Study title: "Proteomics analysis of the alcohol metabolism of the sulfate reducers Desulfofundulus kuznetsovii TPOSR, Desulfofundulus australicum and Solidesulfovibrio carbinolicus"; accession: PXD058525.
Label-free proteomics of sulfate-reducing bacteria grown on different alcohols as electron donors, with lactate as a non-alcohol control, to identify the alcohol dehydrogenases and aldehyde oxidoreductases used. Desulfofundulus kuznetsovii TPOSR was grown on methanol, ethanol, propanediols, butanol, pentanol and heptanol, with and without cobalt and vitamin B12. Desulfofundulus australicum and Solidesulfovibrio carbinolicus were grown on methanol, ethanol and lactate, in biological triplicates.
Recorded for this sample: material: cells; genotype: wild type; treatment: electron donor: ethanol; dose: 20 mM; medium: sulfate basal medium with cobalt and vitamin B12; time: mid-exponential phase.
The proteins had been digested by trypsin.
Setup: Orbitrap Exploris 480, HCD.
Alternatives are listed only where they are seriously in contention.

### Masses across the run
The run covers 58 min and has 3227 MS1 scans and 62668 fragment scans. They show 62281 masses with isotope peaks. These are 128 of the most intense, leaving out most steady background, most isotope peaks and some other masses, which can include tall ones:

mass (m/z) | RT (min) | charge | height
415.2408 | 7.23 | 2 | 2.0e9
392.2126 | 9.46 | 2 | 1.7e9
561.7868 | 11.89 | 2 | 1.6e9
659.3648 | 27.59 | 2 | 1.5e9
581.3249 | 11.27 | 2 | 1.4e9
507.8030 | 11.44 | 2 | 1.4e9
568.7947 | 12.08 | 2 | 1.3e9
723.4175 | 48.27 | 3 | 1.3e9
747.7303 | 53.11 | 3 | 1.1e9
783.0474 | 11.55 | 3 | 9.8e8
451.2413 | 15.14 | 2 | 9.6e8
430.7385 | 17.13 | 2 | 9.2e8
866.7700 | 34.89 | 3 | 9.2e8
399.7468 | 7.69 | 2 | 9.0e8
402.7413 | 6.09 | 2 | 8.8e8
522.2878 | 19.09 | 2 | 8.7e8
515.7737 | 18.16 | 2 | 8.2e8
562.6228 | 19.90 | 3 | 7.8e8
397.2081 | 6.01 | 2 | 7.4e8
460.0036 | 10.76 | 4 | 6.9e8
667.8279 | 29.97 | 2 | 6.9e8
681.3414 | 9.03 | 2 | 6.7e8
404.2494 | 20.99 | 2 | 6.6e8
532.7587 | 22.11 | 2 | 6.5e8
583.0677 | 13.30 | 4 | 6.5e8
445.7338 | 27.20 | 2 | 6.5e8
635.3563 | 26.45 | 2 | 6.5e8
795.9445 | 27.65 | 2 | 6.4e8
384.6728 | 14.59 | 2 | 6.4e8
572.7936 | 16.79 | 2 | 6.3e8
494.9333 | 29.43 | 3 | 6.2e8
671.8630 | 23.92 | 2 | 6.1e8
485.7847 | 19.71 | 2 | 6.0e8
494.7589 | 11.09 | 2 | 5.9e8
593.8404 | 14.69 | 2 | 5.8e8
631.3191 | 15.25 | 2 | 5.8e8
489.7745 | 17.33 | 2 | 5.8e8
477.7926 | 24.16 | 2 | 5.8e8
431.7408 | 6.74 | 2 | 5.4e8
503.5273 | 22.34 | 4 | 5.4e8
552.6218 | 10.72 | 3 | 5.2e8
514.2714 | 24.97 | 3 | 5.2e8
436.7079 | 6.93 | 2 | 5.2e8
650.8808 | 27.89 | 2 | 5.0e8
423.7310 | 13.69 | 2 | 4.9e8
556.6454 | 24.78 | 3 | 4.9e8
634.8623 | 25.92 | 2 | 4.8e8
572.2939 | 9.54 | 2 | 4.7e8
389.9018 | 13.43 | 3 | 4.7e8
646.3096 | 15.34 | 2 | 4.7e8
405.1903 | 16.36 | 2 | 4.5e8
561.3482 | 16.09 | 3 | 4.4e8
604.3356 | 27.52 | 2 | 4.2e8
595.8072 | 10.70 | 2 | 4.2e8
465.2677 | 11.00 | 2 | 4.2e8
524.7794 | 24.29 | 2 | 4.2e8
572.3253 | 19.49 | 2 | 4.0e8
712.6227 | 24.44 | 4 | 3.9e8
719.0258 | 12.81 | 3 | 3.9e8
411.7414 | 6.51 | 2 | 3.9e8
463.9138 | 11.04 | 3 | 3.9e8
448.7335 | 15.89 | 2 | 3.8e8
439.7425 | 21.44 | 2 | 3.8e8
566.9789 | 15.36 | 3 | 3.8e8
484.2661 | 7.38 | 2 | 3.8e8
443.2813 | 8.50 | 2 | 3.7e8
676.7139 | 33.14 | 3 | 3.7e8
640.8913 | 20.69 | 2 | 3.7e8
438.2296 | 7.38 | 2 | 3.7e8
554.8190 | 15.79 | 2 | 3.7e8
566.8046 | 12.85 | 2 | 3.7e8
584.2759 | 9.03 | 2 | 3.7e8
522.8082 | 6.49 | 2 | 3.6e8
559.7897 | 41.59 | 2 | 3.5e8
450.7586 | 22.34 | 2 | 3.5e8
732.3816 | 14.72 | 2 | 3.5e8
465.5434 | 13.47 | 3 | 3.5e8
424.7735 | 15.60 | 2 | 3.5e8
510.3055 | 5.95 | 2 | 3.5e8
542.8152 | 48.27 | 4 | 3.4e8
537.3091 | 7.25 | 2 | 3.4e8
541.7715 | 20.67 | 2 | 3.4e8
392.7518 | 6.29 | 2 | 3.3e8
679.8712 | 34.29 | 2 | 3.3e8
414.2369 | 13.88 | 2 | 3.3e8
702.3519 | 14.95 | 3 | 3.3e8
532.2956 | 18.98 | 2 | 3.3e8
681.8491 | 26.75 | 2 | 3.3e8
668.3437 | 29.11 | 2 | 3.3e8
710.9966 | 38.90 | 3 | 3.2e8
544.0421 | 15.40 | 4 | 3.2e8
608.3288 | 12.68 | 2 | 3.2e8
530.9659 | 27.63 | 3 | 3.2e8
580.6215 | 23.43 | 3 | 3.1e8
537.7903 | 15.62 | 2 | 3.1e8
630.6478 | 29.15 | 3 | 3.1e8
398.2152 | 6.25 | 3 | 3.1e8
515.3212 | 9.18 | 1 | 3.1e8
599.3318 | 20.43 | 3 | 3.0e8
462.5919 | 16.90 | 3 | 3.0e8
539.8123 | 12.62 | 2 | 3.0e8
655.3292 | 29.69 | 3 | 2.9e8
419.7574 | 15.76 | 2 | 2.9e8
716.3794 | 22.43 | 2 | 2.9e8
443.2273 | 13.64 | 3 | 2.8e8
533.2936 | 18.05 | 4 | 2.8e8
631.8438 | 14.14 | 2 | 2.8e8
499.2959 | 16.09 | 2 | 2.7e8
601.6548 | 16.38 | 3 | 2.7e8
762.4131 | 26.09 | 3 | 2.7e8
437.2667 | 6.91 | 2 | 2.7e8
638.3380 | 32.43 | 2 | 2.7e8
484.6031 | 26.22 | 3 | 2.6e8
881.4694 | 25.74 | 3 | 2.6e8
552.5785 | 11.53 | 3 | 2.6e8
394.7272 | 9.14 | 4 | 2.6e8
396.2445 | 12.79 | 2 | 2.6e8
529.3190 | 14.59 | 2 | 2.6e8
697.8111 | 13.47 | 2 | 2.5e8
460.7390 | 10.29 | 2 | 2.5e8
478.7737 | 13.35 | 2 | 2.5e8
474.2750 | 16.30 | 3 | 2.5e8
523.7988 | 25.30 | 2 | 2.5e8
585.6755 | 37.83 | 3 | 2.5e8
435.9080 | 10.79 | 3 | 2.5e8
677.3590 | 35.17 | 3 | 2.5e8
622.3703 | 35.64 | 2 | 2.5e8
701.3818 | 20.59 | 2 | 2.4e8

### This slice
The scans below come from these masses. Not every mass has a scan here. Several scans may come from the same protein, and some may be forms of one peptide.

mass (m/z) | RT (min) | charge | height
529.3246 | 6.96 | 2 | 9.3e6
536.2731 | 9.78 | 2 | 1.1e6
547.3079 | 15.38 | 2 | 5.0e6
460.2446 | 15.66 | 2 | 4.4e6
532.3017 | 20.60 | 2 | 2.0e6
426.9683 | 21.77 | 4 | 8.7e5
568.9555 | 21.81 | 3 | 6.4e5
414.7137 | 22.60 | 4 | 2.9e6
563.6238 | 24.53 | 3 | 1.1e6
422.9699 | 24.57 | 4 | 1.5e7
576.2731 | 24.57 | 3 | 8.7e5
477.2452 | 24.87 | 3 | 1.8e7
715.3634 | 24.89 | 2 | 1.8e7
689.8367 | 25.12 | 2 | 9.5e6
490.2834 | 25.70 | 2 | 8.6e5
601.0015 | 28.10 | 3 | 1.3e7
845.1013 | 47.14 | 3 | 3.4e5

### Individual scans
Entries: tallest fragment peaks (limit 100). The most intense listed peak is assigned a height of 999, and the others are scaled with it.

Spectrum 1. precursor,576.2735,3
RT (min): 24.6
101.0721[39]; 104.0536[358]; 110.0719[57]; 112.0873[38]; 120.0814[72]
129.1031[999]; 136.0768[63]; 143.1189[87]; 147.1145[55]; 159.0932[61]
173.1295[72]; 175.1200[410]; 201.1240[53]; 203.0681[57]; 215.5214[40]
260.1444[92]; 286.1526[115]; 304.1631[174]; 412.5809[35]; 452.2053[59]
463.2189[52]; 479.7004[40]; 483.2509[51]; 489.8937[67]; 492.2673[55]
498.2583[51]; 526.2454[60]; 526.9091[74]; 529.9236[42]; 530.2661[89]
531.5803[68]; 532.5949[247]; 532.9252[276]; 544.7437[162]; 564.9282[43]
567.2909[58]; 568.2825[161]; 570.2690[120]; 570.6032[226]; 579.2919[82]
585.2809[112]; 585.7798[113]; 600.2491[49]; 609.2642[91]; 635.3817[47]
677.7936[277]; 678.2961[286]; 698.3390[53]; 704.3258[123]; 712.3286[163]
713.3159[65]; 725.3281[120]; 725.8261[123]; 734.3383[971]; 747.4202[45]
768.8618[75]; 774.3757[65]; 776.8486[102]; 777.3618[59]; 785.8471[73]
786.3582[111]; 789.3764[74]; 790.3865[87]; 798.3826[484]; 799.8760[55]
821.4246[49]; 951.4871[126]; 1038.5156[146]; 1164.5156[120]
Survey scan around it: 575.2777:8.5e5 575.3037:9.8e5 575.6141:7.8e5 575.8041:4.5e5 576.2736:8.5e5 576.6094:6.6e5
ID: MKLHELYPFPEER with a calcium ion in place of two protons (+37.947 Da); the site is not settled
Certainty: fairly confident
Protein: Large ribosomal subunit protein uL15 (rplO, A0A4P6HP19, Solidesulfovibrio carbinolicus)
Ion assignments: immonium M 104.0536, immonium H 110.0719, immonium R-NH3 112.0873, immonium F 120.0814, immonium Y 136.0768, y1 175.1200, b2 260.1444, y2-H2O 286.1526, y2 304.1631, y11+++ 489.8937, y12+++ 532.5949, y12+++ 13C 532.9252, p-H2O+++ 570.2690, p-H2O+++ 13C 570.6032, y9++ 609.2642, y10++ 677.7936, y10++ 13C 678.2961, b11++ 712.3286, y11-H2O++ 725.3281, y11-NH3++ 725.8261, y11++ 734.3383, y6 774.3757, b12++ 776.8486, y12-H2O++ 789.3764, y12++ 798.3826

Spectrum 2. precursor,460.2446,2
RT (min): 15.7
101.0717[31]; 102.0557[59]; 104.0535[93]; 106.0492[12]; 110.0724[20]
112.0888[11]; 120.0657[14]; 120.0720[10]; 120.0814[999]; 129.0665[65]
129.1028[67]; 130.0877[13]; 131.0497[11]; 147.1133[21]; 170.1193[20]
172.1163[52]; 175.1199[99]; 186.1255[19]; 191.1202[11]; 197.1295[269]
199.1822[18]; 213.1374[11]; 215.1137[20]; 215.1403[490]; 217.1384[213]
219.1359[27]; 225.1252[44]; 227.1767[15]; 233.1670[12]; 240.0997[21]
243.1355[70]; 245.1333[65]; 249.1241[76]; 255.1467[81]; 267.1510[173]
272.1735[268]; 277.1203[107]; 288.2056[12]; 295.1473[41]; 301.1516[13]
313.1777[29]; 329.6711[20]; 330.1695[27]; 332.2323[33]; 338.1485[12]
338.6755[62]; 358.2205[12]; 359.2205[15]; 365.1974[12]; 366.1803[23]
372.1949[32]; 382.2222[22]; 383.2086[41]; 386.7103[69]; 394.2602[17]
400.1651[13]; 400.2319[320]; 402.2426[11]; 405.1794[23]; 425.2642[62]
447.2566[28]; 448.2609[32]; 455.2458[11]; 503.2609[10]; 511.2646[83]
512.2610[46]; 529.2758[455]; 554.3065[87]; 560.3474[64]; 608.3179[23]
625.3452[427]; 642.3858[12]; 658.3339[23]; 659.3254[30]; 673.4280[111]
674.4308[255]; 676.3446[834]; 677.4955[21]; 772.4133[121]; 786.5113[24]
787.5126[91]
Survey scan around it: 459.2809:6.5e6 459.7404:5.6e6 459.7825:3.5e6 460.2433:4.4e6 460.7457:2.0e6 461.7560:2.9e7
ID: FFAEHIR
Certainty: fairly confident
Protein: Uncharacterized protein (C3Y92_01195, A0A4P6HG62, Solidesulfovibrio carbinolicus)
Ion assignments: immonium E 102.0557, immonium H 110.0724, immonium R-NH3 112.0888, immonium F 120.0814, y1 175.1199, a2 267.1510, y2 288.2056, b2 295.1473, y5++ 313.1777, int(AEH) 338.1485, b3 366.1803, y6++ 386.7103, y3 425.2642, y4 554.3065, y5-NH3 608.3179, y5 625.3452, y6 772.4133
Likely interfering peptide: MLLIDGKK, 2+, precursor 459.28. Ions: y1 147.1133, b2 245.1333, y3 332.2323, b3 358.2205, y4 447.2566, y5 560.3474, y6 673.4280, y7 786.5113

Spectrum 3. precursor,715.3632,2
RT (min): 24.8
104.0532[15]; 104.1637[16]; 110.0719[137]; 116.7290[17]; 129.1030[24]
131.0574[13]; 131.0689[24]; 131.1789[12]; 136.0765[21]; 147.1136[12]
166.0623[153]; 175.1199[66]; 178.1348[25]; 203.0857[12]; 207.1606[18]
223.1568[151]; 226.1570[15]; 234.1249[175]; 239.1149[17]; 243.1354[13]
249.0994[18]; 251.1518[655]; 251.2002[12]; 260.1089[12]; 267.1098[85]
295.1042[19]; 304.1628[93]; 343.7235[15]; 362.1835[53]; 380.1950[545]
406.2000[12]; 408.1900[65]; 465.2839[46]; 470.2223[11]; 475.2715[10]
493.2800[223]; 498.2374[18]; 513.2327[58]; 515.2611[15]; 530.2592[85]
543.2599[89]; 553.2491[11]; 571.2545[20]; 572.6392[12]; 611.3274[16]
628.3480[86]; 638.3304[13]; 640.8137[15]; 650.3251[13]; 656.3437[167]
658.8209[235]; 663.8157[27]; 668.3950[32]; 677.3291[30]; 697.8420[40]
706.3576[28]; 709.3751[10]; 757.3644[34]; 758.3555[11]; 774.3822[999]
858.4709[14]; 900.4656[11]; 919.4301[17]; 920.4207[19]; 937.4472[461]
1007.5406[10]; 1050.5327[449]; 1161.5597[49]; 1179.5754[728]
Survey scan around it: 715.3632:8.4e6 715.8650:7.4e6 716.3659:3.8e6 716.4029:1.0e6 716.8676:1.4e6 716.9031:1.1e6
Against scan 1, the neutral mass is about 297.09 Da lighter. Shared peaks include that scan's y1, y2 and y6.
ID: LHELYPFPEER
Certainty: confident
Protein: Large ribosomal subunit protein uL15 (rplO, A0A4P6HP19, Solidesulfovibrio carbinolicus)
Ion assignments: immonium H 110.0719, immonium Y 136.0765, y1 175.1199, a2 223.1568, int(HE-CO) 239.1149, int(EL) 243.1354, int(HE-H2O) 249.0994, b2 251.1518, int(HE) 267.1098, y2 304.1628, b3-H2O 362.1835, b3 380.1950, int(ELY) 406.2000, a4 465.2839, b4-H2O 475.2715, b4 493.2800, y4-NH3 513.2327, y4 530.2592, int(HELY) 543.2599, a5 628.3480, b5-H2O 638.3304, b5 656.3437, y10++ 658.8209, y5 677.3291, p-H2O++ 706.3576, y6 774.3822, b7 900.4656, y7-H2O 919.4301, y7-NH3 920.4207, y7 937.4472, y8 1050.5327, y9-H2O 1161.5597, y9 1179.5754

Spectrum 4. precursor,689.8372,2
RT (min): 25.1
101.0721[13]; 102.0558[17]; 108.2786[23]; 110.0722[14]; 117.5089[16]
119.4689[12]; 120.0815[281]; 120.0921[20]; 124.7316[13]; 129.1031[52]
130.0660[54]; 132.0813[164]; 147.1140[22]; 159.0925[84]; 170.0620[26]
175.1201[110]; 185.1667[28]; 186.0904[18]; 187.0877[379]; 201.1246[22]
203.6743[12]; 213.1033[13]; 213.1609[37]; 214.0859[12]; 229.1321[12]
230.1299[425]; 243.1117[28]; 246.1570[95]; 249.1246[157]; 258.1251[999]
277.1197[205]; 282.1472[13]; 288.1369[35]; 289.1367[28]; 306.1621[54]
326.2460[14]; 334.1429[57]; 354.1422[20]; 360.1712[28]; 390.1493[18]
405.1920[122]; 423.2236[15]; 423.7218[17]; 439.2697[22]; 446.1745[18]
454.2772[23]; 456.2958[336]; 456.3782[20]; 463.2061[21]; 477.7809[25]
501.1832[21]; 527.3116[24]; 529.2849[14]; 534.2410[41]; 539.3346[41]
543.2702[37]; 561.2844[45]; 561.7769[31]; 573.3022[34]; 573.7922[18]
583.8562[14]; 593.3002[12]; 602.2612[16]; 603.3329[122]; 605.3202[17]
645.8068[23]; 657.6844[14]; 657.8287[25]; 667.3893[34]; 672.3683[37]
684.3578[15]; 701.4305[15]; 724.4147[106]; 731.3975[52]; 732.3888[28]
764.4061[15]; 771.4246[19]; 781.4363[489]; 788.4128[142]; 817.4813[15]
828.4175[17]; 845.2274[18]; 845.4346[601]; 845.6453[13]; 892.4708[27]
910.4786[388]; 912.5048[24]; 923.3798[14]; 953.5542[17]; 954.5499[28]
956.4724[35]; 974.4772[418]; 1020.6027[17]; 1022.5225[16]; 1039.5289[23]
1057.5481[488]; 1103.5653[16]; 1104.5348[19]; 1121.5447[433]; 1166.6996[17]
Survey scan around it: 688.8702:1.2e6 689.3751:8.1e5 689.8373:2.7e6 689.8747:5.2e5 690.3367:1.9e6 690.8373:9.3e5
ID: AWFEGGQM[+15.9949]PIAR
Certainty: confident
Protein: Large ribosomal subunit protein uL15 (rplO, A0A4P6HP19, Solidesulfovibrio carbinolicus)
Ion assignments: immonium Q 101.0721, immonium E 102.0558, immonium F 120.0815, immonium W 159.0925, y1 175.1201, int(GQ) 186.0904, y2-NH3 229.1321, a2 230.1299, int(GGQ) 243.1117, y2 246.1570, int(FE-CO) 249.1246, b2 258.1251, int(FE) 277.1197, int(FEG) 334.1429, int(GGQM[+15.9949]) 390.1493, b3 405.1920, y8++ 423.2236, y4-NH3 439.2697, y4 456.2958, b4 534.2410, y5-CH4SO 539.3346, y10++ 561.2844, y5 603.3329, y11-NH3++ 645.8068, y6-CH4SO 667.3893, y7-CH4SO 724.4147, y6 731.3975, y8-CH4SO 781.4363, y7 788.4128, y8-NH3 828.4175, y8 845.4346, y9-CH4SO 910.4786, b8 923.3798, y9-H2O 956.4724, y9 974.4772, y10-CH4SO 1057.5481, y10-NH3 1104.5348, y10 1121.5447

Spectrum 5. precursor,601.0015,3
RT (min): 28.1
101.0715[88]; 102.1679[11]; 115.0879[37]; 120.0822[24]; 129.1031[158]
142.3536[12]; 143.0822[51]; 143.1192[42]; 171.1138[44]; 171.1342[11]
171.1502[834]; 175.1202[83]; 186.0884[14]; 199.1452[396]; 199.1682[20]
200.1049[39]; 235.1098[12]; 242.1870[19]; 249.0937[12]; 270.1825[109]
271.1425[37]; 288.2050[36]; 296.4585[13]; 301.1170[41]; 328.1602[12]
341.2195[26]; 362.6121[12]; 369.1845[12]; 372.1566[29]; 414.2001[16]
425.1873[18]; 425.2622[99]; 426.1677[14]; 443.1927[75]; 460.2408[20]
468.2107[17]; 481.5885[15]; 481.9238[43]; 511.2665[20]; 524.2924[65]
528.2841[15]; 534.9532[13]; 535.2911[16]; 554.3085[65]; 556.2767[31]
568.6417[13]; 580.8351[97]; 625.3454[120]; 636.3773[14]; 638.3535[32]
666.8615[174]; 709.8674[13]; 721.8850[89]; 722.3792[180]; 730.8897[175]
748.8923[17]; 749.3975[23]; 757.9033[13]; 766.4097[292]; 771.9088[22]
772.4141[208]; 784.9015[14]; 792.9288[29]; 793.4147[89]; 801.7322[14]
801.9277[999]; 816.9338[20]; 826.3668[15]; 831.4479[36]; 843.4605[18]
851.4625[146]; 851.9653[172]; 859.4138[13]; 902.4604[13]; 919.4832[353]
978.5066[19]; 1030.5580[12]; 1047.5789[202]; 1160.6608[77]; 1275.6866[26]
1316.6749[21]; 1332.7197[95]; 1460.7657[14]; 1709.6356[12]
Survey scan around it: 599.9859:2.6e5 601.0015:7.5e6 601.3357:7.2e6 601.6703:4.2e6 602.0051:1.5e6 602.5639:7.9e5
Relative to scan 2, this peptide measures about 881.51 Da heavier. The peaks in common include scan 2's y1, y2, y3, y4, y5 and y6.
ID: VVAAQGDIKFFAEHIR
Certainty: confident
Protein: Uncharacterized protein (C3Y92_01195, A0A4P6HG62, Solidesulfovibrio carbinolicus)
Ion assignments: immonium Q 101.0715, int(AA-CO) 115.0879, immonium F 120.0822, int(AA) 143.0822, int(VA-CO) 143.1192, int(VA) 171.1138, a2 171.1502, y1 175.1202, int(QG) 186.0884, b2 199.1452, int(AQ) 200.1049, a3 242.1870, b3 270.1825, int(AAQ) 271.1425, y2 288.2050, int(QGD) 301.1170, b4 341.2195, int(QGDI) 414.2001, y3 425.2622, y7++ 460.2408, y8++ 524.2924, y14+++ 534.9532, y14+++ 13C 535.2911, y4 554.3085, y9++ 580.8351, y5 625.3454, y10++ 638.3535, y11++ 666.8615, y12-H2O++ 721.8850, y12-NH3++ 722.3792, y12++ 730.8897, b14-NH3++ 748.8923, b14-NH3++ 13C 749.3975, y13-NH3++ 757.9033, y13++ 766.4097, y6 772.4141, y14-H2O++ 792.9288, y14-NH3++ 793.4147, y14++ 801.9277, y15++ 851.4625, y15++ 13C 851.9653, y7-NH3 902.4604, y7 919.4832, y8-NH3 1030.5580, y8 1047.5789, y9 1160.6608, y10 1275.6866, y11 1332.7197, y12 1460.7657

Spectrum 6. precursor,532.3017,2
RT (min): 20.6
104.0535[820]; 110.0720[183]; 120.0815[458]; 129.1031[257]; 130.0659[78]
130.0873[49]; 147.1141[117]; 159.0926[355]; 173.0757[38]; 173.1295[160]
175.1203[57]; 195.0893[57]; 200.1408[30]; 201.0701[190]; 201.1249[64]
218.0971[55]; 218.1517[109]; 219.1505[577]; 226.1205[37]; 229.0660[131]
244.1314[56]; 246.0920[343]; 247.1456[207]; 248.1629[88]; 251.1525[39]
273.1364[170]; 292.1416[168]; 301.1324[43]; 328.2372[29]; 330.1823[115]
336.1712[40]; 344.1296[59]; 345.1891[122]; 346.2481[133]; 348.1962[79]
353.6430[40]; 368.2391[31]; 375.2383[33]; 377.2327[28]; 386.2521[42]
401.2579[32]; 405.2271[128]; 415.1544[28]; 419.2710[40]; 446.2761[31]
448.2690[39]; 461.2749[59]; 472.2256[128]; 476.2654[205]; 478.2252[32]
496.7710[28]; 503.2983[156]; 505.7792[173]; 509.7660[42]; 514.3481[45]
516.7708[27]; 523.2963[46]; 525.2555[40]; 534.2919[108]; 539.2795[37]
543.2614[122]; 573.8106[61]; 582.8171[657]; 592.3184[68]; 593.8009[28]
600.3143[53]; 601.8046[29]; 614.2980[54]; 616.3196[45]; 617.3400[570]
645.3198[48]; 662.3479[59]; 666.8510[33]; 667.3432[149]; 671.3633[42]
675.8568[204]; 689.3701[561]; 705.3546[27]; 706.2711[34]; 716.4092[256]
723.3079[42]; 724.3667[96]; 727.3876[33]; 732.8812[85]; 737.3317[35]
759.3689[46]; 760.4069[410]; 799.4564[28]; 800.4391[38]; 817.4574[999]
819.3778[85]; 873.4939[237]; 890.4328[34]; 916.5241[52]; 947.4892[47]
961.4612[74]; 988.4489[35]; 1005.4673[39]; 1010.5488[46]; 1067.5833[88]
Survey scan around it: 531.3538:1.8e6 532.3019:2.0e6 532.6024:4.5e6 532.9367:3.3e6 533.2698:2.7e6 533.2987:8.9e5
ID: FVTVNGALSR
Certainty: confident
Protein: PAS domain S-box protein (C3Y92_11895, A0A4P6HMN1, Solidesulfovibrio carbinolicus)
Ion assignments: immonium F 120.0815, y1 175.1203, a2 219.1505, b2 247.1456, b3-H2O 330.1823, b3 348.1962, y3 375.2383, y4 446.2761, y5 503.2983, p-H2O++ 523.2963, b6-H2O 600.3143, y6 617.3400, b7-H2O 671.3633, b7 689.3701, y7 716.4092, y8-H2O 799.4564, y8-NH3 800.4391, y8 817.4574, y9 916.5241
Likely interfering peptide: MNWPGHLAPMDKAK, 3+, precursor 532.60. Ions: y1 147.1141, y2 218.1517, b2 246.0920, y3 346.2481, y4 461.2749, y5 592.3184, b6 723.3079, y7 760.4069, y8 873.4939, y9 1010.5488

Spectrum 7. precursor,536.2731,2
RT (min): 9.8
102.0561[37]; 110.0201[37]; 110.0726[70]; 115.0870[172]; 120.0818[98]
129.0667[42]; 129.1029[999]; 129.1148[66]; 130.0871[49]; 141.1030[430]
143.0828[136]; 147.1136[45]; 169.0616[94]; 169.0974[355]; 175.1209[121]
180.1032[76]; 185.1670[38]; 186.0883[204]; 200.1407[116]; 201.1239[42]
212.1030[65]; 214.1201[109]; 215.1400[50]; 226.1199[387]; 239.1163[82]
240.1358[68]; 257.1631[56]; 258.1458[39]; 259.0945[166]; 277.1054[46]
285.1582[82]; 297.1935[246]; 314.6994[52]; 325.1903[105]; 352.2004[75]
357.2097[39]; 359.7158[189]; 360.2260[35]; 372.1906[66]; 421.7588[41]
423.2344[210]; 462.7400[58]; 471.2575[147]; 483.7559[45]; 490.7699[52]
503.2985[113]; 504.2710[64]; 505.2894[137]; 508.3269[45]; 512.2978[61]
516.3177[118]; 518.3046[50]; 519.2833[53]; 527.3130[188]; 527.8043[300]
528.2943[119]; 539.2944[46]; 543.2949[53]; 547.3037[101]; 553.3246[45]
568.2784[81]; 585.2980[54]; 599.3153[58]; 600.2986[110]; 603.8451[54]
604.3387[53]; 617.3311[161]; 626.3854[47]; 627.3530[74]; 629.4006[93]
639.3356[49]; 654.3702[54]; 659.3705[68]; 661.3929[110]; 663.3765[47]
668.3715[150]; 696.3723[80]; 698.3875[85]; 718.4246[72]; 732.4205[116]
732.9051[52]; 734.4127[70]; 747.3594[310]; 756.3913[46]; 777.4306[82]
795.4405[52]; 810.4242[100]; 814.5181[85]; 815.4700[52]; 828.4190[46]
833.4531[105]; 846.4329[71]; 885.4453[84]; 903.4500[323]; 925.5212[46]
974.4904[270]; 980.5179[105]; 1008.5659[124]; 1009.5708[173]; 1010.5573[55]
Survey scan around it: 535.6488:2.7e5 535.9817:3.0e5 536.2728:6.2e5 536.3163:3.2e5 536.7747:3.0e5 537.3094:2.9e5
ID: PAGVGGEKVEE
Certainty: confident
Protein: Uncharacterized protein (C3Y92_01195, A0A4P6HG62, Solidesulfovibrio carbinolicus)
Ion assignments: immonium E 102.0561, a2 141.1030, b2 169.0974, int(GVG) 214.1201, b3 226.1199, y2-H2O 259.0945, y2 277.1054, int(AGVG) 285.1582, a4 297.1935, b4 325.1903, int(GGEK) 372.1906, b10++ 462.7400, y4 504.2710, b7 568.2784, b8 696.3723, y7 747.3594, b9-H2O 777.4306, b9 795.4405, y8-H2O 828.4190, y8 846.4329, y9-H2O 885.4453, y9 903.4500, y10 974.4904

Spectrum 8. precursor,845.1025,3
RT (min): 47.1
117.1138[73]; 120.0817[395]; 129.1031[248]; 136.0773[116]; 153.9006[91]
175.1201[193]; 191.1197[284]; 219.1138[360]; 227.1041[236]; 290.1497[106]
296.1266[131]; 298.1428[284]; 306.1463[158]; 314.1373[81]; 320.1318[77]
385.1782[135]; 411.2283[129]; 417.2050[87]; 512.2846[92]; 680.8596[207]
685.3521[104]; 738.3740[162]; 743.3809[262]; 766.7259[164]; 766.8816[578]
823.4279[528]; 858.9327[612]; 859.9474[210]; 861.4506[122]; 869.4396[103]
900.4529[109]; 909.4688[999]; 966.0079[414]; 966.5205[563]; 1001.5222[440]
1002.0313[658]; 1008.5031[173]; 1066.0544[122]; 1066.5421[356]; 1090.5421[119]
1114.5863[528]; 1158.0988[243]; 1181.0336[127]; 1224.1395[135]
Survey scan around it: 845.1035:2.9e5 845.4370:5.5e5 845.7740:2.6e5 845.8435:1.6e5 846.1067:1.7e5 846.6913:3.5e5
ID: FASPEALTALGDAAANLFTRPEDR
Certainty: confident
Protein: PAS domain S-box protein (C3Y92_11895, A0A4P6HMN1, Solidesulfovibrio carbinolicus)
Ion assignments: immonium F 120.0817, y1 175.1201, a2 191.1197, b2 219.1138, int(PE) 227.1041, y2 290.1497, int(SPE-H2O) 296.1266, int(PEA) 298.1428, b3 306.1463, int(SPE) 314.1373, int(ASPE) 385.1782, int(PEAL) 411.2283, y12++ 680.8596, y13++ 738.3740, y14++ 766.8816, y15++ 823.4279, y16++ 858.9327, y17-H2O++ 900.4529, y17++ 909.4688, y18++ 966.0079, b10 1001.5222, y20++ 1066.0544, y21++ 1114.5863, y22++ 1158.0988

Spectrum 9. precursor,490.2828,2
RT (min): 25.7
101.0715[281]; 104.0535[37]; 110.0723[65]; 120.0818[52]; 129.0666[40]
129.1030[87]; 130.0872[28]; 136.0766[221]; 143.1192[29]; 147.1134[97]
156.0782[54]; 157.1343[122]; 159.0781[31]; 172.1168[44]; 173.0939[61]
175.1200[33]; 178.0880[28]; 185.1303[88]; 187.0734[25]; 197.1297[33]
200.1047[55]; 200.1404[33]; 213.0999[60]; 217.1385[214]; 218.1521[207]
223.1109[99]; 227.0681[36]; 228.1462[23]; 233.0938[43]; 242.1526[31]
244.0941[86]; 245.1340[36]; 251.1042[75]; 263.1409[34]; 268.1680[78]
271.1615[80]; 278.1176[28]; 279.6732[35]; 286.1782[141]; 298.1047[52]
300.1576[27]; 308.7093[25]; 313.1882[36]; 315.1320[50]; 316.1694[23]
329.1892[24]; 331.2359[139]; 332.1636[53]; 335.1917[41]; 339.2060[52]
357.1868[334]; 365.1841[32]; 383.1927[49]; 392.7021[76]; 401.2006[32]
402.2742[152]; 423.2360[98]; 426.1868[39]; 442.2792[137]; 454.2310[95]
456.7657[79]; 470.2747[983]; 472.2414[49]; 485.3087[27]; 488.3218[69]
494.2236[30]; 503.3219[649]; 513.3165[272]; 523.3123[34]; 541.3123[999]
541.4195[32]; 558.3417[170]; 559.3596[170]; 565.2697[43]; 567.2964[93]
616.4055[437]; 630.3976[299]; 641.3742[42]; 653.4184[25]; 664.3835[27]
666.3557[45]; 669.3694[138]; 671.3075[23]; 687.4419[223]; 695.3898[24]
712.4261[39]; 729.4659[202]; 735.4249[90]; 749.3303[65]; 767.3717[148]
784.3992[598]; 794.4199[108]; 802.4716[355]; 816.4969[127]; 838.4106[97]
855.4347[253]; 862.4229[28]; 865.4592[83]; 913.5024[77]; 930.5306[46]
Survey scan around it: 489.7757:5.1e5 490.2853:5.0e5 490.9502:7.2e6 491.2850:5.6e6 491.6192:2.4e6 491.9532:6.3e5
ID: YSVAASLLR
Certainty: fairly confident
Protein: High-affinity branched-chain amino acid ABC transporter ATP-binding protein LivG (livG, A0A4V0YQJ3, Solidesulfovibrio carbinolicus)
Ion assignments: immonium Y 136.0766, y1 175.1200, a2 223.1109, b2-H2O 233.0938, b2 251.1042, b3-H2O 332.1636, y4 488.3218, y5 559.3596, y6 630.3976, y7 729.4659, y8 816.4969
Likely interfering peptide: RAELAQDAITALAK, 3+, precursor 490.95. Ions: y1 147.1134, y2 218.1521, b2 228.1462, y3 331.2359, y4 402.2742, b4 470.2747, y5 503.3219, b5 541.3123, y6 616.4055, b6 669.3694, y7 687.4419, b7 784.3992, y8 802.4716, b8 855.4347, y9 930.5306

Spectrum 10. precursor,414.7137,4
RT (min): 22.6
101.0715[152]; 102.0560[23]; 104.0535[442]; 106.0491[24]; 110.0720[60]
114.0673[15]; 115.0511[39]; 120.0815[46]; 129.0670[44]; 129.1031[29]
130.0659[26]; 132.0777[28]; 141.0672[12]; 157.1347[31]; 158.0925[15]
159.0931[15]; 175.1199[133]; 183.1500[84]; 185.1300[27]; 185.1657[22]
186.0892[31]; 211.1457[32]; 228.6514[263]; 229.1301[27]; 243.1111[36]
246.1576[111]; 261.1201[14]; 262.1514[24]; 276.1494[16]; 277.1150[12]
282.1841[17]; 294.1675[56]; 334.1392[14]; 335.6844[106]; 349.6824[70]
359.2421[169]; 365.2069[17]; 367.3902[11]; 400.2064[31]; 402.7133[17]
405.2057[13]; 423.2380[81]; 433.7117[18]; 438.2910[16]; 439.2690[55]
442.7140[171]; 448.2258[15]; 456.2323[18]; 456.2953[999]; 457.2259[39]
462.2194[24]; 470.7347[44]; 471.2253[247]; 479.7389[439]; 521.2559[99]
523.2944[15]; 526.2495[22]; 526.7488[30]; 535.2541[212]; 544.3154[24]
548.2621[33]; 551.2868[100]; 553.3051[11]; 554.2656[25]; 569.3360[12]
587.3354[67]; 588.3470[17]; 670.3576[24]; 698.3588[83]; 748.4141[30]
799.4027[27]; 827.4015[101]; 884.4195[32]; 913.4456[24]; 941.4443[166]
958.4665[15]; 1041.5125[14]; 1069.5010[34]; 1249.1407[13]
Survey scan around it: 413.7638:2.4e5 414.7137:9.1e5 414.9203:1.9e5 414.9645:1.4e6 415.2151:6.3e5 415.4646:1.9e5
Against scan 4, this peptide measures about 277.17 Da heavier. Shared peaks include that scan's y1, y2 and y4.
ID: HRAWFEGGQMPIAR
Certainty: confident
Protein: Large ribosomal subunit protein uL15 (rplO, A0A4P6HP19, Solidesulfovibrio carbinolicus)
Ion assignments: immonium Q 101.0715, immonium E 102.0560, immonium M 104.0535, immonium H 110.0720, int(GG) 115.0511, immonium F 120.0815, int(IA-CO) 157.1347, y1-NH3 158.0925, immonium W 159.0931, y1 175.1199, int(PI-CO) 183.1500, int(IA) 185.1300, int(GQ) 186.0892, int(PI) 211.1457, y4++ 228.6514, y2-NH3 229.1301, int(GGQ) 243.1111, y2 246.1576, b4++ 276.1494, int(PIA) 282.1841, b2 294.1675, int(FEG) 334.1392, b5++ 349.6824, y3 359.2421, b3 365.2069, b7-H2O++ 433.7117, y4-NH3 439.2690, b7++ 442.7140, y4 456.2953, b8-H2O++ 462.2194, y9-H2O++ 470.7347, b8++ 471.2253, a4 523.2944, b9-H2O++ 526.2495, b9++ 535.2541, b4 551.2868, y5 587.3354, a5 670.3576, b5 698.3588, a6 799.4027, b6 827.4015, b7 884.4195, a8 913.4456, b8 941.4443, a9 1041.5125, b9 1069.5010

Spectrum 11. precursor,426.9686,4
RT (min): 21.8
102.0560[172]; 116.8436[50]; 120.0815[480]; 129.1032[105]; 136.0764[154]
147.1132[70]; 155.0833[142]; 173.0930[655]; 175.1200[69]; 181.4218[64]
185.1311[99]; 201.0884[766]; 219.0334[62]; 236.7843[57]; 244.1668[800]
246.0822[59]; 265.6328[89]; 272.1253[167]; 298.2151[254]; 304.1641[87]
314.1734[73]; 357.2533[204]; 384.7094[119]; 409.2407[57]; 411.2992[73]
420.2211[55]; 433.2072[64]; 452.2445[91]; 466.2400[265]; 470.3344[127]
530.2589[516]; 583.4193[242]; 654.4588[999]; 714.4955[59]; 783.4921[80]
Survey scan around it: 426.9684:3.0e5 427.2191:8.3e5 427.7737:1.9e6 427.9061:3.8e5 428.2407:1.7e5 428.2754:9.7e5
Relative to scan 3, the neutral mass is about 275.13 Da heavier. The peaks in common include scan 3's y1, y2 and y4.
ID: M[+15.9949]KLHELYPFPEER
Certainty: confident
Protein: Large ribosomal subunit protein uL15 (rplO, A0A4P6HP19, Solidesulfovibrio carbinolicus)
Ion assignments: immonium E 102.0560, immonium F 120.0815, immonium Y 136.0764, y1 175.1200, y4++ 265.6328, y2 304.1641, b6++ 384.7094, y3 433.2072, b7++ 466.2400, y4 530.2589
Likely interfering peptide: AEALLIPK, 2+, precursor 427.77. Ions: y1 147.1132, b2 201.0884, y2 244.1668, b3 272.1253, y3 357.2533, y4 470.3344, y5 583.4193, y6 654.4588

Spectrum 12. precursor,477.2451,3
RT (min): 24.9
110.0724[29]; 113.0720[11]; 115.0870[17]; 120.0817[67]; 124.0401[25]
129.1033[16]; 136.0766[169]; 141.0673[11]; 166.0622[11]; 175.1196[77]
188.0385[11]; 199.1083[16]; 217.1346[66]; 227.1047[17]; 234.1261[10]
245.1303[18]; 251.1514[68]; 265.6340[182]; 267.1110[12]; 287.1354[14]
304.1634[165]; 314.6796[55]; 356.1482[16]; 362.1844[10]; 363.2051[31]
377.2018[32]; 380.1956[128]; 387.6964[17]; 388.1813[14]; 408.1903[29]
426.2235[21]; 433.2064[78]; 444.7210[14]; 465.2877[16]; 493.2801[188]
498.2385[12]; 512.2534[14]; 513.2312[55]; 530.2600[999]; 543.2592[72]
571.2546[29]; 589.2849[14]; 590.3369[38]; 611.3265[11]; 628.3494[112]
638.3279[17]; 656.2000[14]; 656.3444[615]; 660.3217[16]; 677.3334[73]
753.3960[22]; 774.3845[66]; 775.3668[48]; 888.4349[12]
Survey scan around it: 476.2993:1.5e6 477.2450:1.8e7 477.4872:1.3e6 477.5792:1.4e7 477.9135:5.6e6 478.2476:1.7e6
The same neutral mass as scan 3, in a different charge state and at about the same time. Recurring here: that scan's b3, b4, b5, y1, y2, y4, y5 and y6.
ID: LHELYPFPEER
Certainty: confident
Protein: Large ribosomal subunit protein uL15 (rplO, A0A4P6HP19, Solidesulfovibrio carbinolicus)
Ion assignments: immonium H 110.0724, immonium F 120.0817, immonium Y 136.0766, y1 175.1196, int(PE-CO) 199.1083, int(PF-CO) 217.1346, int(PE) 227.1047, int(PF) 245.1303, b2 251.1514, y4++ 265.6340, int(HE) 267.1110, y2-NH3 287.1354, y2 304.1634, int(PEE) 356.1482, b3-H2O 362.1844, b6++ 377.2018, b3 380.1956, y6++ 387.6964, y3 433.2064, a4 465.2877, b4 493.2801, y4-H2O 512.2534, y4-NH3 513.2312, y4 530.2600, int(HELY) 543.2592, a5 628.3494, b5-H2O 638.3279, b5 656.3444, y5 677.3334, b6 753.3960, y6 774.3845
Likely interfering peptide: GM[+15.9949]ADKLSGELLDAYHNR, 4+, precursor 477.24. Ions: y3 426.2235, y4 589.2849, y5 660.3217, y7 888.4349

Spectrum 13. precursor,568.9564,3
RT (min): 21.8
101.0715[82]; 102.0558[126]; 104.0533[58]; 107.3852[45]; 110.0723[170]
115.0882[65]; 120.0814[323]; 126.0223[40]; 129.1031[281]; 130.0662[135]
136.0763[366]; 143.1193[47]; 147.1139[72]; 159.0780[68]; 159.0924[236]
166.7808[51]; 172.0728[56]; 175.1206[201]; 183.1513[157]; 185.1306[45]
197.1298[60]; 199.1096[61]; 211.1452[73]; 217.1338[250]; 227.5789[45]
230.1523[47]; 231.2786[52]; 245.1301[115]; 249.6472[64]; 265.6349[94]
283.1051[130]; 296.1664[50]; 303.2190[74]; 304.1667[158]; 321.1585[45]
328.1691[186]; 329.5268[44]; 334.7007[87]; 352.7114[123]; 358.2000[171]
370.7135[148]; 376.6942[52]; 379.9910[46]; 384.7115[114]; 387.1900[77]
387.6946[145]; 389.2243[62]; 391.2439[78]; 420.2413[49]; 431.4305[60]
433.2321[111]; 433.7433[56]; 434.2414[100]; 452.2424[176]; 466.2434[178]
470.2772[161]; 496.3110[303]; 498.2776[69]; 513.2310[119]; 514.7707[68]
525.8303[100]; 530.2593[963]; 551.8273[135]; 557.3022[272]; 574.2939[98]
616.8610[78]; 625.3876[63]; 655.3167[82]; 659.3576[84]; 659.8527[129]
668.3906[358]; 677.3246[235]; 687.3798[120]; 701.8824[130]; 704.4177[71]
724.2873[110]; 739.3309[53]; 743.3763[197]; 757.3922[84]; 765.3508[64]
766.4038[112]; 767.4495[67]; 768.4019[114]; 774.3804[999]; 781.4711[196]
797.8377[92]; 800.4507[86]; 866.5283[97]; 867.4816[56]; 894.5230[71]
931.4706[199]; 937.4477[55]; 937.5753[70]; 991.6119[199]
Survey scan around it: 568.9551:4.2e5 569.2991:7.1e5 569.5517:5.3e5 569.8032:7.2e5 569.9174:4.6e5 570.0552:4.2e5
The same neutral mass as scan 11, in a different charge state and at about the same time. Shared peaks include scan 11's b6++, b7++, y1, y2, y4 and y4++.
ID: M[+15.9949]KLHELYPFPEER
Certainty: confident
Protein: Large ribosomal subunit protein uL15 (rplO, A0A4P6HP19, Solidesulfovibrio carbinolicus)
Ion assignments: immonium E 102.0558, immonium M 104.0533, immonium H 110.0723, immonium F 120.0814, immonium Y 136.0763, y1 175.1206, y4++ 265.6349, y2 304.1667, b5++ 328.1691, b6++ 384.7115, y6++ 387.6946, b3 389.2243, b7++ 466.2434, y4-NH3 513.2310, b8++ 514.7707, y4 530.2593, b5 655.3167, y5 677.3246, b6-CH4SO 704.4177, b6 768.4019, y6 774.3804, b7-CH4SO 867.4816, b7 931.4706, y7 937.4477

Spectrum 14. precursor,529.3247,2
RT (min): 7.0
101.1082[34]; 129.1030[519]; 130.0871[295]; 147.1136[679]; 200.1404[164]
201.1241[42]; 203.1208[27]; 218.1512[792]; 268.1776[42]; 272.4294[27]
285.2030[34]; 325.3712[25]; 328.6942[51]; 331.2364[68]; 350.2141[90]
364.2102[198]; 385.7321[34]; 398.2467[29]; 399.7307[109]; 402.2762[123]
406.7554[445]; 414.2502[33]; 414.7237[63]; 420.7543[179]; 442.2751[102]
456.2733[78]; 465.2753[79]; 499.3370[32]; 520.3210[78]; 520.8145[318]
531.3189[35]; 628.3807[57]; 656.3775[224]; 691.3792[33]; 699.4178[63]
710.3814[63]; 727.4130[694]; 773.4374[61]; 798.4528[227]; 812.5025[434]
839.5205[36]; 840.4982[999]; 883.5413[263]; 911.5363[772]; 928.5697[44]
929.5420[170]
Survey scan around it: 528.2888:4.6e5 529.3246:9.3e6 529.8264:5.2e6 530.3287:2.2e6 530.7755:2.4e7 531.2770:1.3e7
ID: KRELEAIAK
Certainty: confident
Protein: Uncharacterized protein (C3Y92_01195, A0A4P6HG62, Solidesulfovibrio carbinolicus)
Ion assignments: a1 101.1082, y1-H2O 129.1030, y1-NH3 130.0871, y1 147.1136, y2-H2O 200.1404, y2-NH3 201.1241, y2 218.1512, b2-NH3 268.1776, b2 285.2030, b5++ 328.6942, y3 331.2364, b6++ 364.2102, y4 402.2762, b3 414.2502, b7++ 420.7543, b8++ 456.2733, y8++ 465.2753, p-H2O++ 520.3210, p-NH3++ 520.8145, y5 531.3189, a5 628.3807, b5 656.3775, a6 699.4178, b6-NH3 710.3814, b6 727.4130, y7 773.4374, a7 812.5025, b7 840.4982, a8 883.5413, b8 911.5363, y8 929.5420

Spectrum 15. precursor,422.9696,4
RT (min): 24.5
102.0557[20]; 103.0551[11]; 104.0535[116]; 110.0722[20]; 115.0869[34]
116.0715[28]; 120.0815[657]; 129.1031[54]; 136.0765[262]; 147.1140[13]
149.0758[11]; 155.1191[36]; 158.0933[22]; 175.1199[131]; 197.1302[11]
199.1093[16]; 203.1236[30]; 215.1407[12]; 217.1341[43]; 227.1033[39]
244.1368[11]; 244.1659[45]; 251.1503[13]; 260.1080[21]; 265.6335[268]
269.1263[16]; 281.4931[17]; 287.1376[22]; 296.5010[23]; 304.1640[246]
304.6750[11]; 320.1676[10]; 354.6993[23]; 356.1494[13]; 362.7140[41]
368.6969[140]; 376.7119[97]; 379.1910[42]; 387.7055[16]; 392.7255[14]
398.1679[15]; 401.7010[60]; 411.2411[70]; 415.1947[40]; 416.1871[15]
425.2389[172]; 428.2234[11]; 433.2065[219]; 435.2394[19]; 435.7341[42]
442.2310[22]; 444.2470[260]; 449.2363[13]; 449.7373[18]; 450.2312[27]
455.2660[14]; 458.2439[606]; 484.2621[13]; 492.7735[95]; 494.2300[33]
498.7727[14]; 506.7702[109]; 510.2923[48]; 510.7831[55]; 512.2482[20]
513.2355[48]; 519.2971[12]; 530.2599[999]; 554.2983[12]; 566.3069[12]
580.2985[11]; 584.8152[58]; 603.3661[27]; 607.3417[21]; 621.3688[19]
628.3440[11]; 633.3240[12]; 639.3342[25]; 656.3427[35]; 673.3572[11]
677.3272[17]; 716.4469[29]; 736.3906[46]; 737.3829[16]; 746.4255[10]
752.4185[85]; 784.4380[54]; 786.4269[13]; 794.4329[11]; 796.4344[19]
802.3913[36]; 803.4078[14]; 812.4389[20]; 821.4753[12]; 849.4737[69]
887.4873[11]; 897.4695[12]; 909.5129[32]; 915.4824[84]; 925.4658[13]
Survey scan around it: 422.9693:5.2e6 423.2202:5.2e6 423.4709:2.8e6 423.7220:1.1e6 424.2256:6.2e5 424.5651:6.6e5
Compared with scan 11, this peptide measures about 16.00 Da lighter. Recurring here: that scan's y1, y2, y3, y4 and y4++. Moved by the same mass, divided by the ion's charge: scan 11's b6++ to 376.7119, b7++ to 458.2439.
ID: MKLHELYPFPEER
Certainty: confident
Protein: Large ribosomal subunit protein uL15 (rplO, A0A4P6HP19, Solidesulfovibrio carbinolicus)
Ion assignments: immonium E 102.0557, immonium M 104.0535, immonium H 110.0722, immonium F 120.0815, immonium Y 136.0765, y1-NH3 158.0933, y1 175.1199, int(PE-CO) 199.1093, int(PE) 227.1033, int(LH) 251.1503, y4++ 265.6335, y2-NH3 287.1376, y2 304.1640, b5++ 320.1676, int(PEE) 356.1494, b6++ 376.7119, y3-H2O 415.1947, y3 433.2065, b7-H2O++ 449.2363, b7++ 458.2439, b8++ 506.7702, b4 510.2923, y4-H2O 512.2482, y4-NH3 513.2355, y4 530.2599, b9++ 580.2985, b5 639.3342, y5 677.3272, b6 752.4185, a7 887.4873, b7-H2O 897.4695, b7 915.4824

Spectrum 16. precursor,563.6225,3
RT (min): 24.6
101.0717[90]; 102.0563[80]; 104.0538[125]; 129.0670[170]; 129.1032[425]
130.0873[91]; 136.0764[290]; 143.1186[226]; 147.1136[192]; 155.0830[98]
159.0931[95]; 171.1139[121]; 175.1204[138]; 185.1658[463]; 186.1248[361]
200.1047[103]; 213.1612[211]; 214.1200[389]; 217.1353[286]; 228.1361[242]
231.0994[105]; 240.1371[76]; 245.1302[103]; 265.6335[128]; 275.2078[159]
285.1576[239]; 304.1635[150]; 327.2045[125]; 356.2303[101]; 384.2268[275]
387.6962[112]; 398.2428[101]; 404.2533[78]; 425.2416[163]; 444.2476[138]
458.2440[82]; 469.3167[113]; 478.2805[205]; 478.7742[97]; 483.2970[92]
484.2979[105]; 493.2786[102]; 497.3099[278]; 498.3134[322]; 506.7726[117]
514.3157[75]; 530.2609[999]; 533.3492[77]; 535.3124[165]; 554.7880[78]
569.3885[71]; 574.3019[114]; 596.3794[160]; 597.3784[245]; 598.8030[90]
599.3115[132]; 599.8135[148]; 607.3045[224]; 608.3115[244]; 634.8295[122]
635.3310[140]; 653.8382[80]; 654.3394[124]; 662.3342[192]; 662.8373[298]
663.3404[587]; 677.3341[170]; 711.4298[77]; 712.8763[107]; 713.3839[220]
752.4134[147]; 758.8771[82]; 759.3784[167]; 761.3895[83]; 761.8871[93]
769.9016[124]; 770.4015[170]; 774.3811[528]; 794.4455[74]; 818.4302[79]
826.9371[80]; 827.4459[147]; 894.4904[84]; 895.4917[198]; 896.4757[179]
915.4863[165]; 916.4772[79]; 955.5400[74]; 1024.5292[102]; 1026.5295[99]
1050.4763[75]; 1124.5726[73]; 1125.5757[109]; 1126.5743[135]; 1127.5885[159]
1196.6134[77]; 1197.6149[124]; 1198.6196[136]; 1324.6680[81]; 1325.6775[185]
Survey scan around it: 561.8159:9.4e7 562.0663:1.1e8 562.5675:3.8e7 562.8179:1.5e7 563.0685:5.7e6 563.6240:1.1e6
The same neutral mass as scan 15, in a different charge state and at about the same time. Recurring here: scan 15's b7, b7++, b8++, y1, y2, y4, y4++ and y5.
ID: MKLHELYPFPEER
Certainty: confident
Protein: Large ribosomal subunit protein uL15 (rplO, A0A4P6HP19, Solidesulfovibrio carbinolicus)
Ion assignments: immonium E 102.0563, immonium M 104.0538, immonium Y 136.0764, y1 175.1204, y4++ 265.6335, y2 304.1635, y6++ 387.6962, b7++ 458.2440, b8++ 506.7726, y4 530.2609, y5 677.3341, b6 752.4134, y12-H2O++ 770.4015, y6 774.3811, b7 915.4863

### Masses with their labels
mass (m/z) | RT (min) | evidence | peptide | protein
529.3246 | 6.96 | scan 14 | KRELEAIAK | Uncharacterized protein (A0A4P6HG62)
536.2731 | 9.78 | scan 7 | PAGVGGEKVEE | Uncharacterized protein (A0A4P6HG62)
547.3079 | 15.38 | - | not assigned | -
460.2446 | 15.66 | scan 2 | FFAEHIR | Uncharacterized protein (A0A4P6HG62)
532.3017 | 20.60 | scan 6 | FVTVNGALSR | PAS domain S-box protein (A0A4P6HMN1)
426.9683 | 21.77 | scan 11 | M[+15.9949]KLHELYPFPEER | rplO
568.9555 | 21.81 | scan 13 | M[+15.9949]KLHELYPFPEER | rplO
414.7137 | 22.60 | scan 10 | HRAWFEGGQMPIAR | rplO
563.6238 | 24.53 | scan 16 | MKLHELYPFPEER | rplO
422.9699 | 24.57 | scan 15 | MKLHELYPFPEER | rplO
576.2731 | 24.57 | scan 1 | MKLHELYPFPEER, carrying a calcium ion in place of two protons (+37.947 Da) at an undetermined site | rplO
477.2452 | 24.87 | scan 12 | LHELYPFPEER | rplO
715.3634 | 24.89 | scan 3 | LHELYPFPEER | rplO
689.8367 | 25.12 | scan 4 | AWFEGGQM[+15.9949]PIAR | rplO
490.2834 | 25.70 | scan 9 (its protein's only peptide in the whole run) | YSVAASLLR | livG (rests on one peptide)
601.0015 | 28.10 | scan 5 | VVAAQGDIKFFAEHIR | Uncharacterized protein (A0A4P6HG62)
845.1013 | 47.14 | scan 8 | FASPEALTALGDAAANLFTRPEDR | PAS domain S-box protein (A0A4P6HMN1)

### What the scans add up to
- Scans 1, 3, 4, 10, 11, 12, 13, 15 and 16: 4 peptides of Large ribosomal subunit protein uL15 (rplO, A0A4P6HP19, Solidesulfovibrio carbinolicus). These scans cover residues 1-13 and 46-59 of its 159 residues.
- Scans 2, 5, 7 and 14: 4 peptides of Uncharacterized protein (C3Y92_01195, A0A4P6HG62, Solidesulfovibrio carbinolicus). These scans cover residues 23-47 and 60-70 of its 70 residues.
- Scans 6 and 8: 2 peptides of PAS domain S-box protein (C3Y92_11895, A0A4P6HMN1, Solidesulfovibrio carbinolicus). These scans cover residues 170-179 and 183-206 of its 467 residues.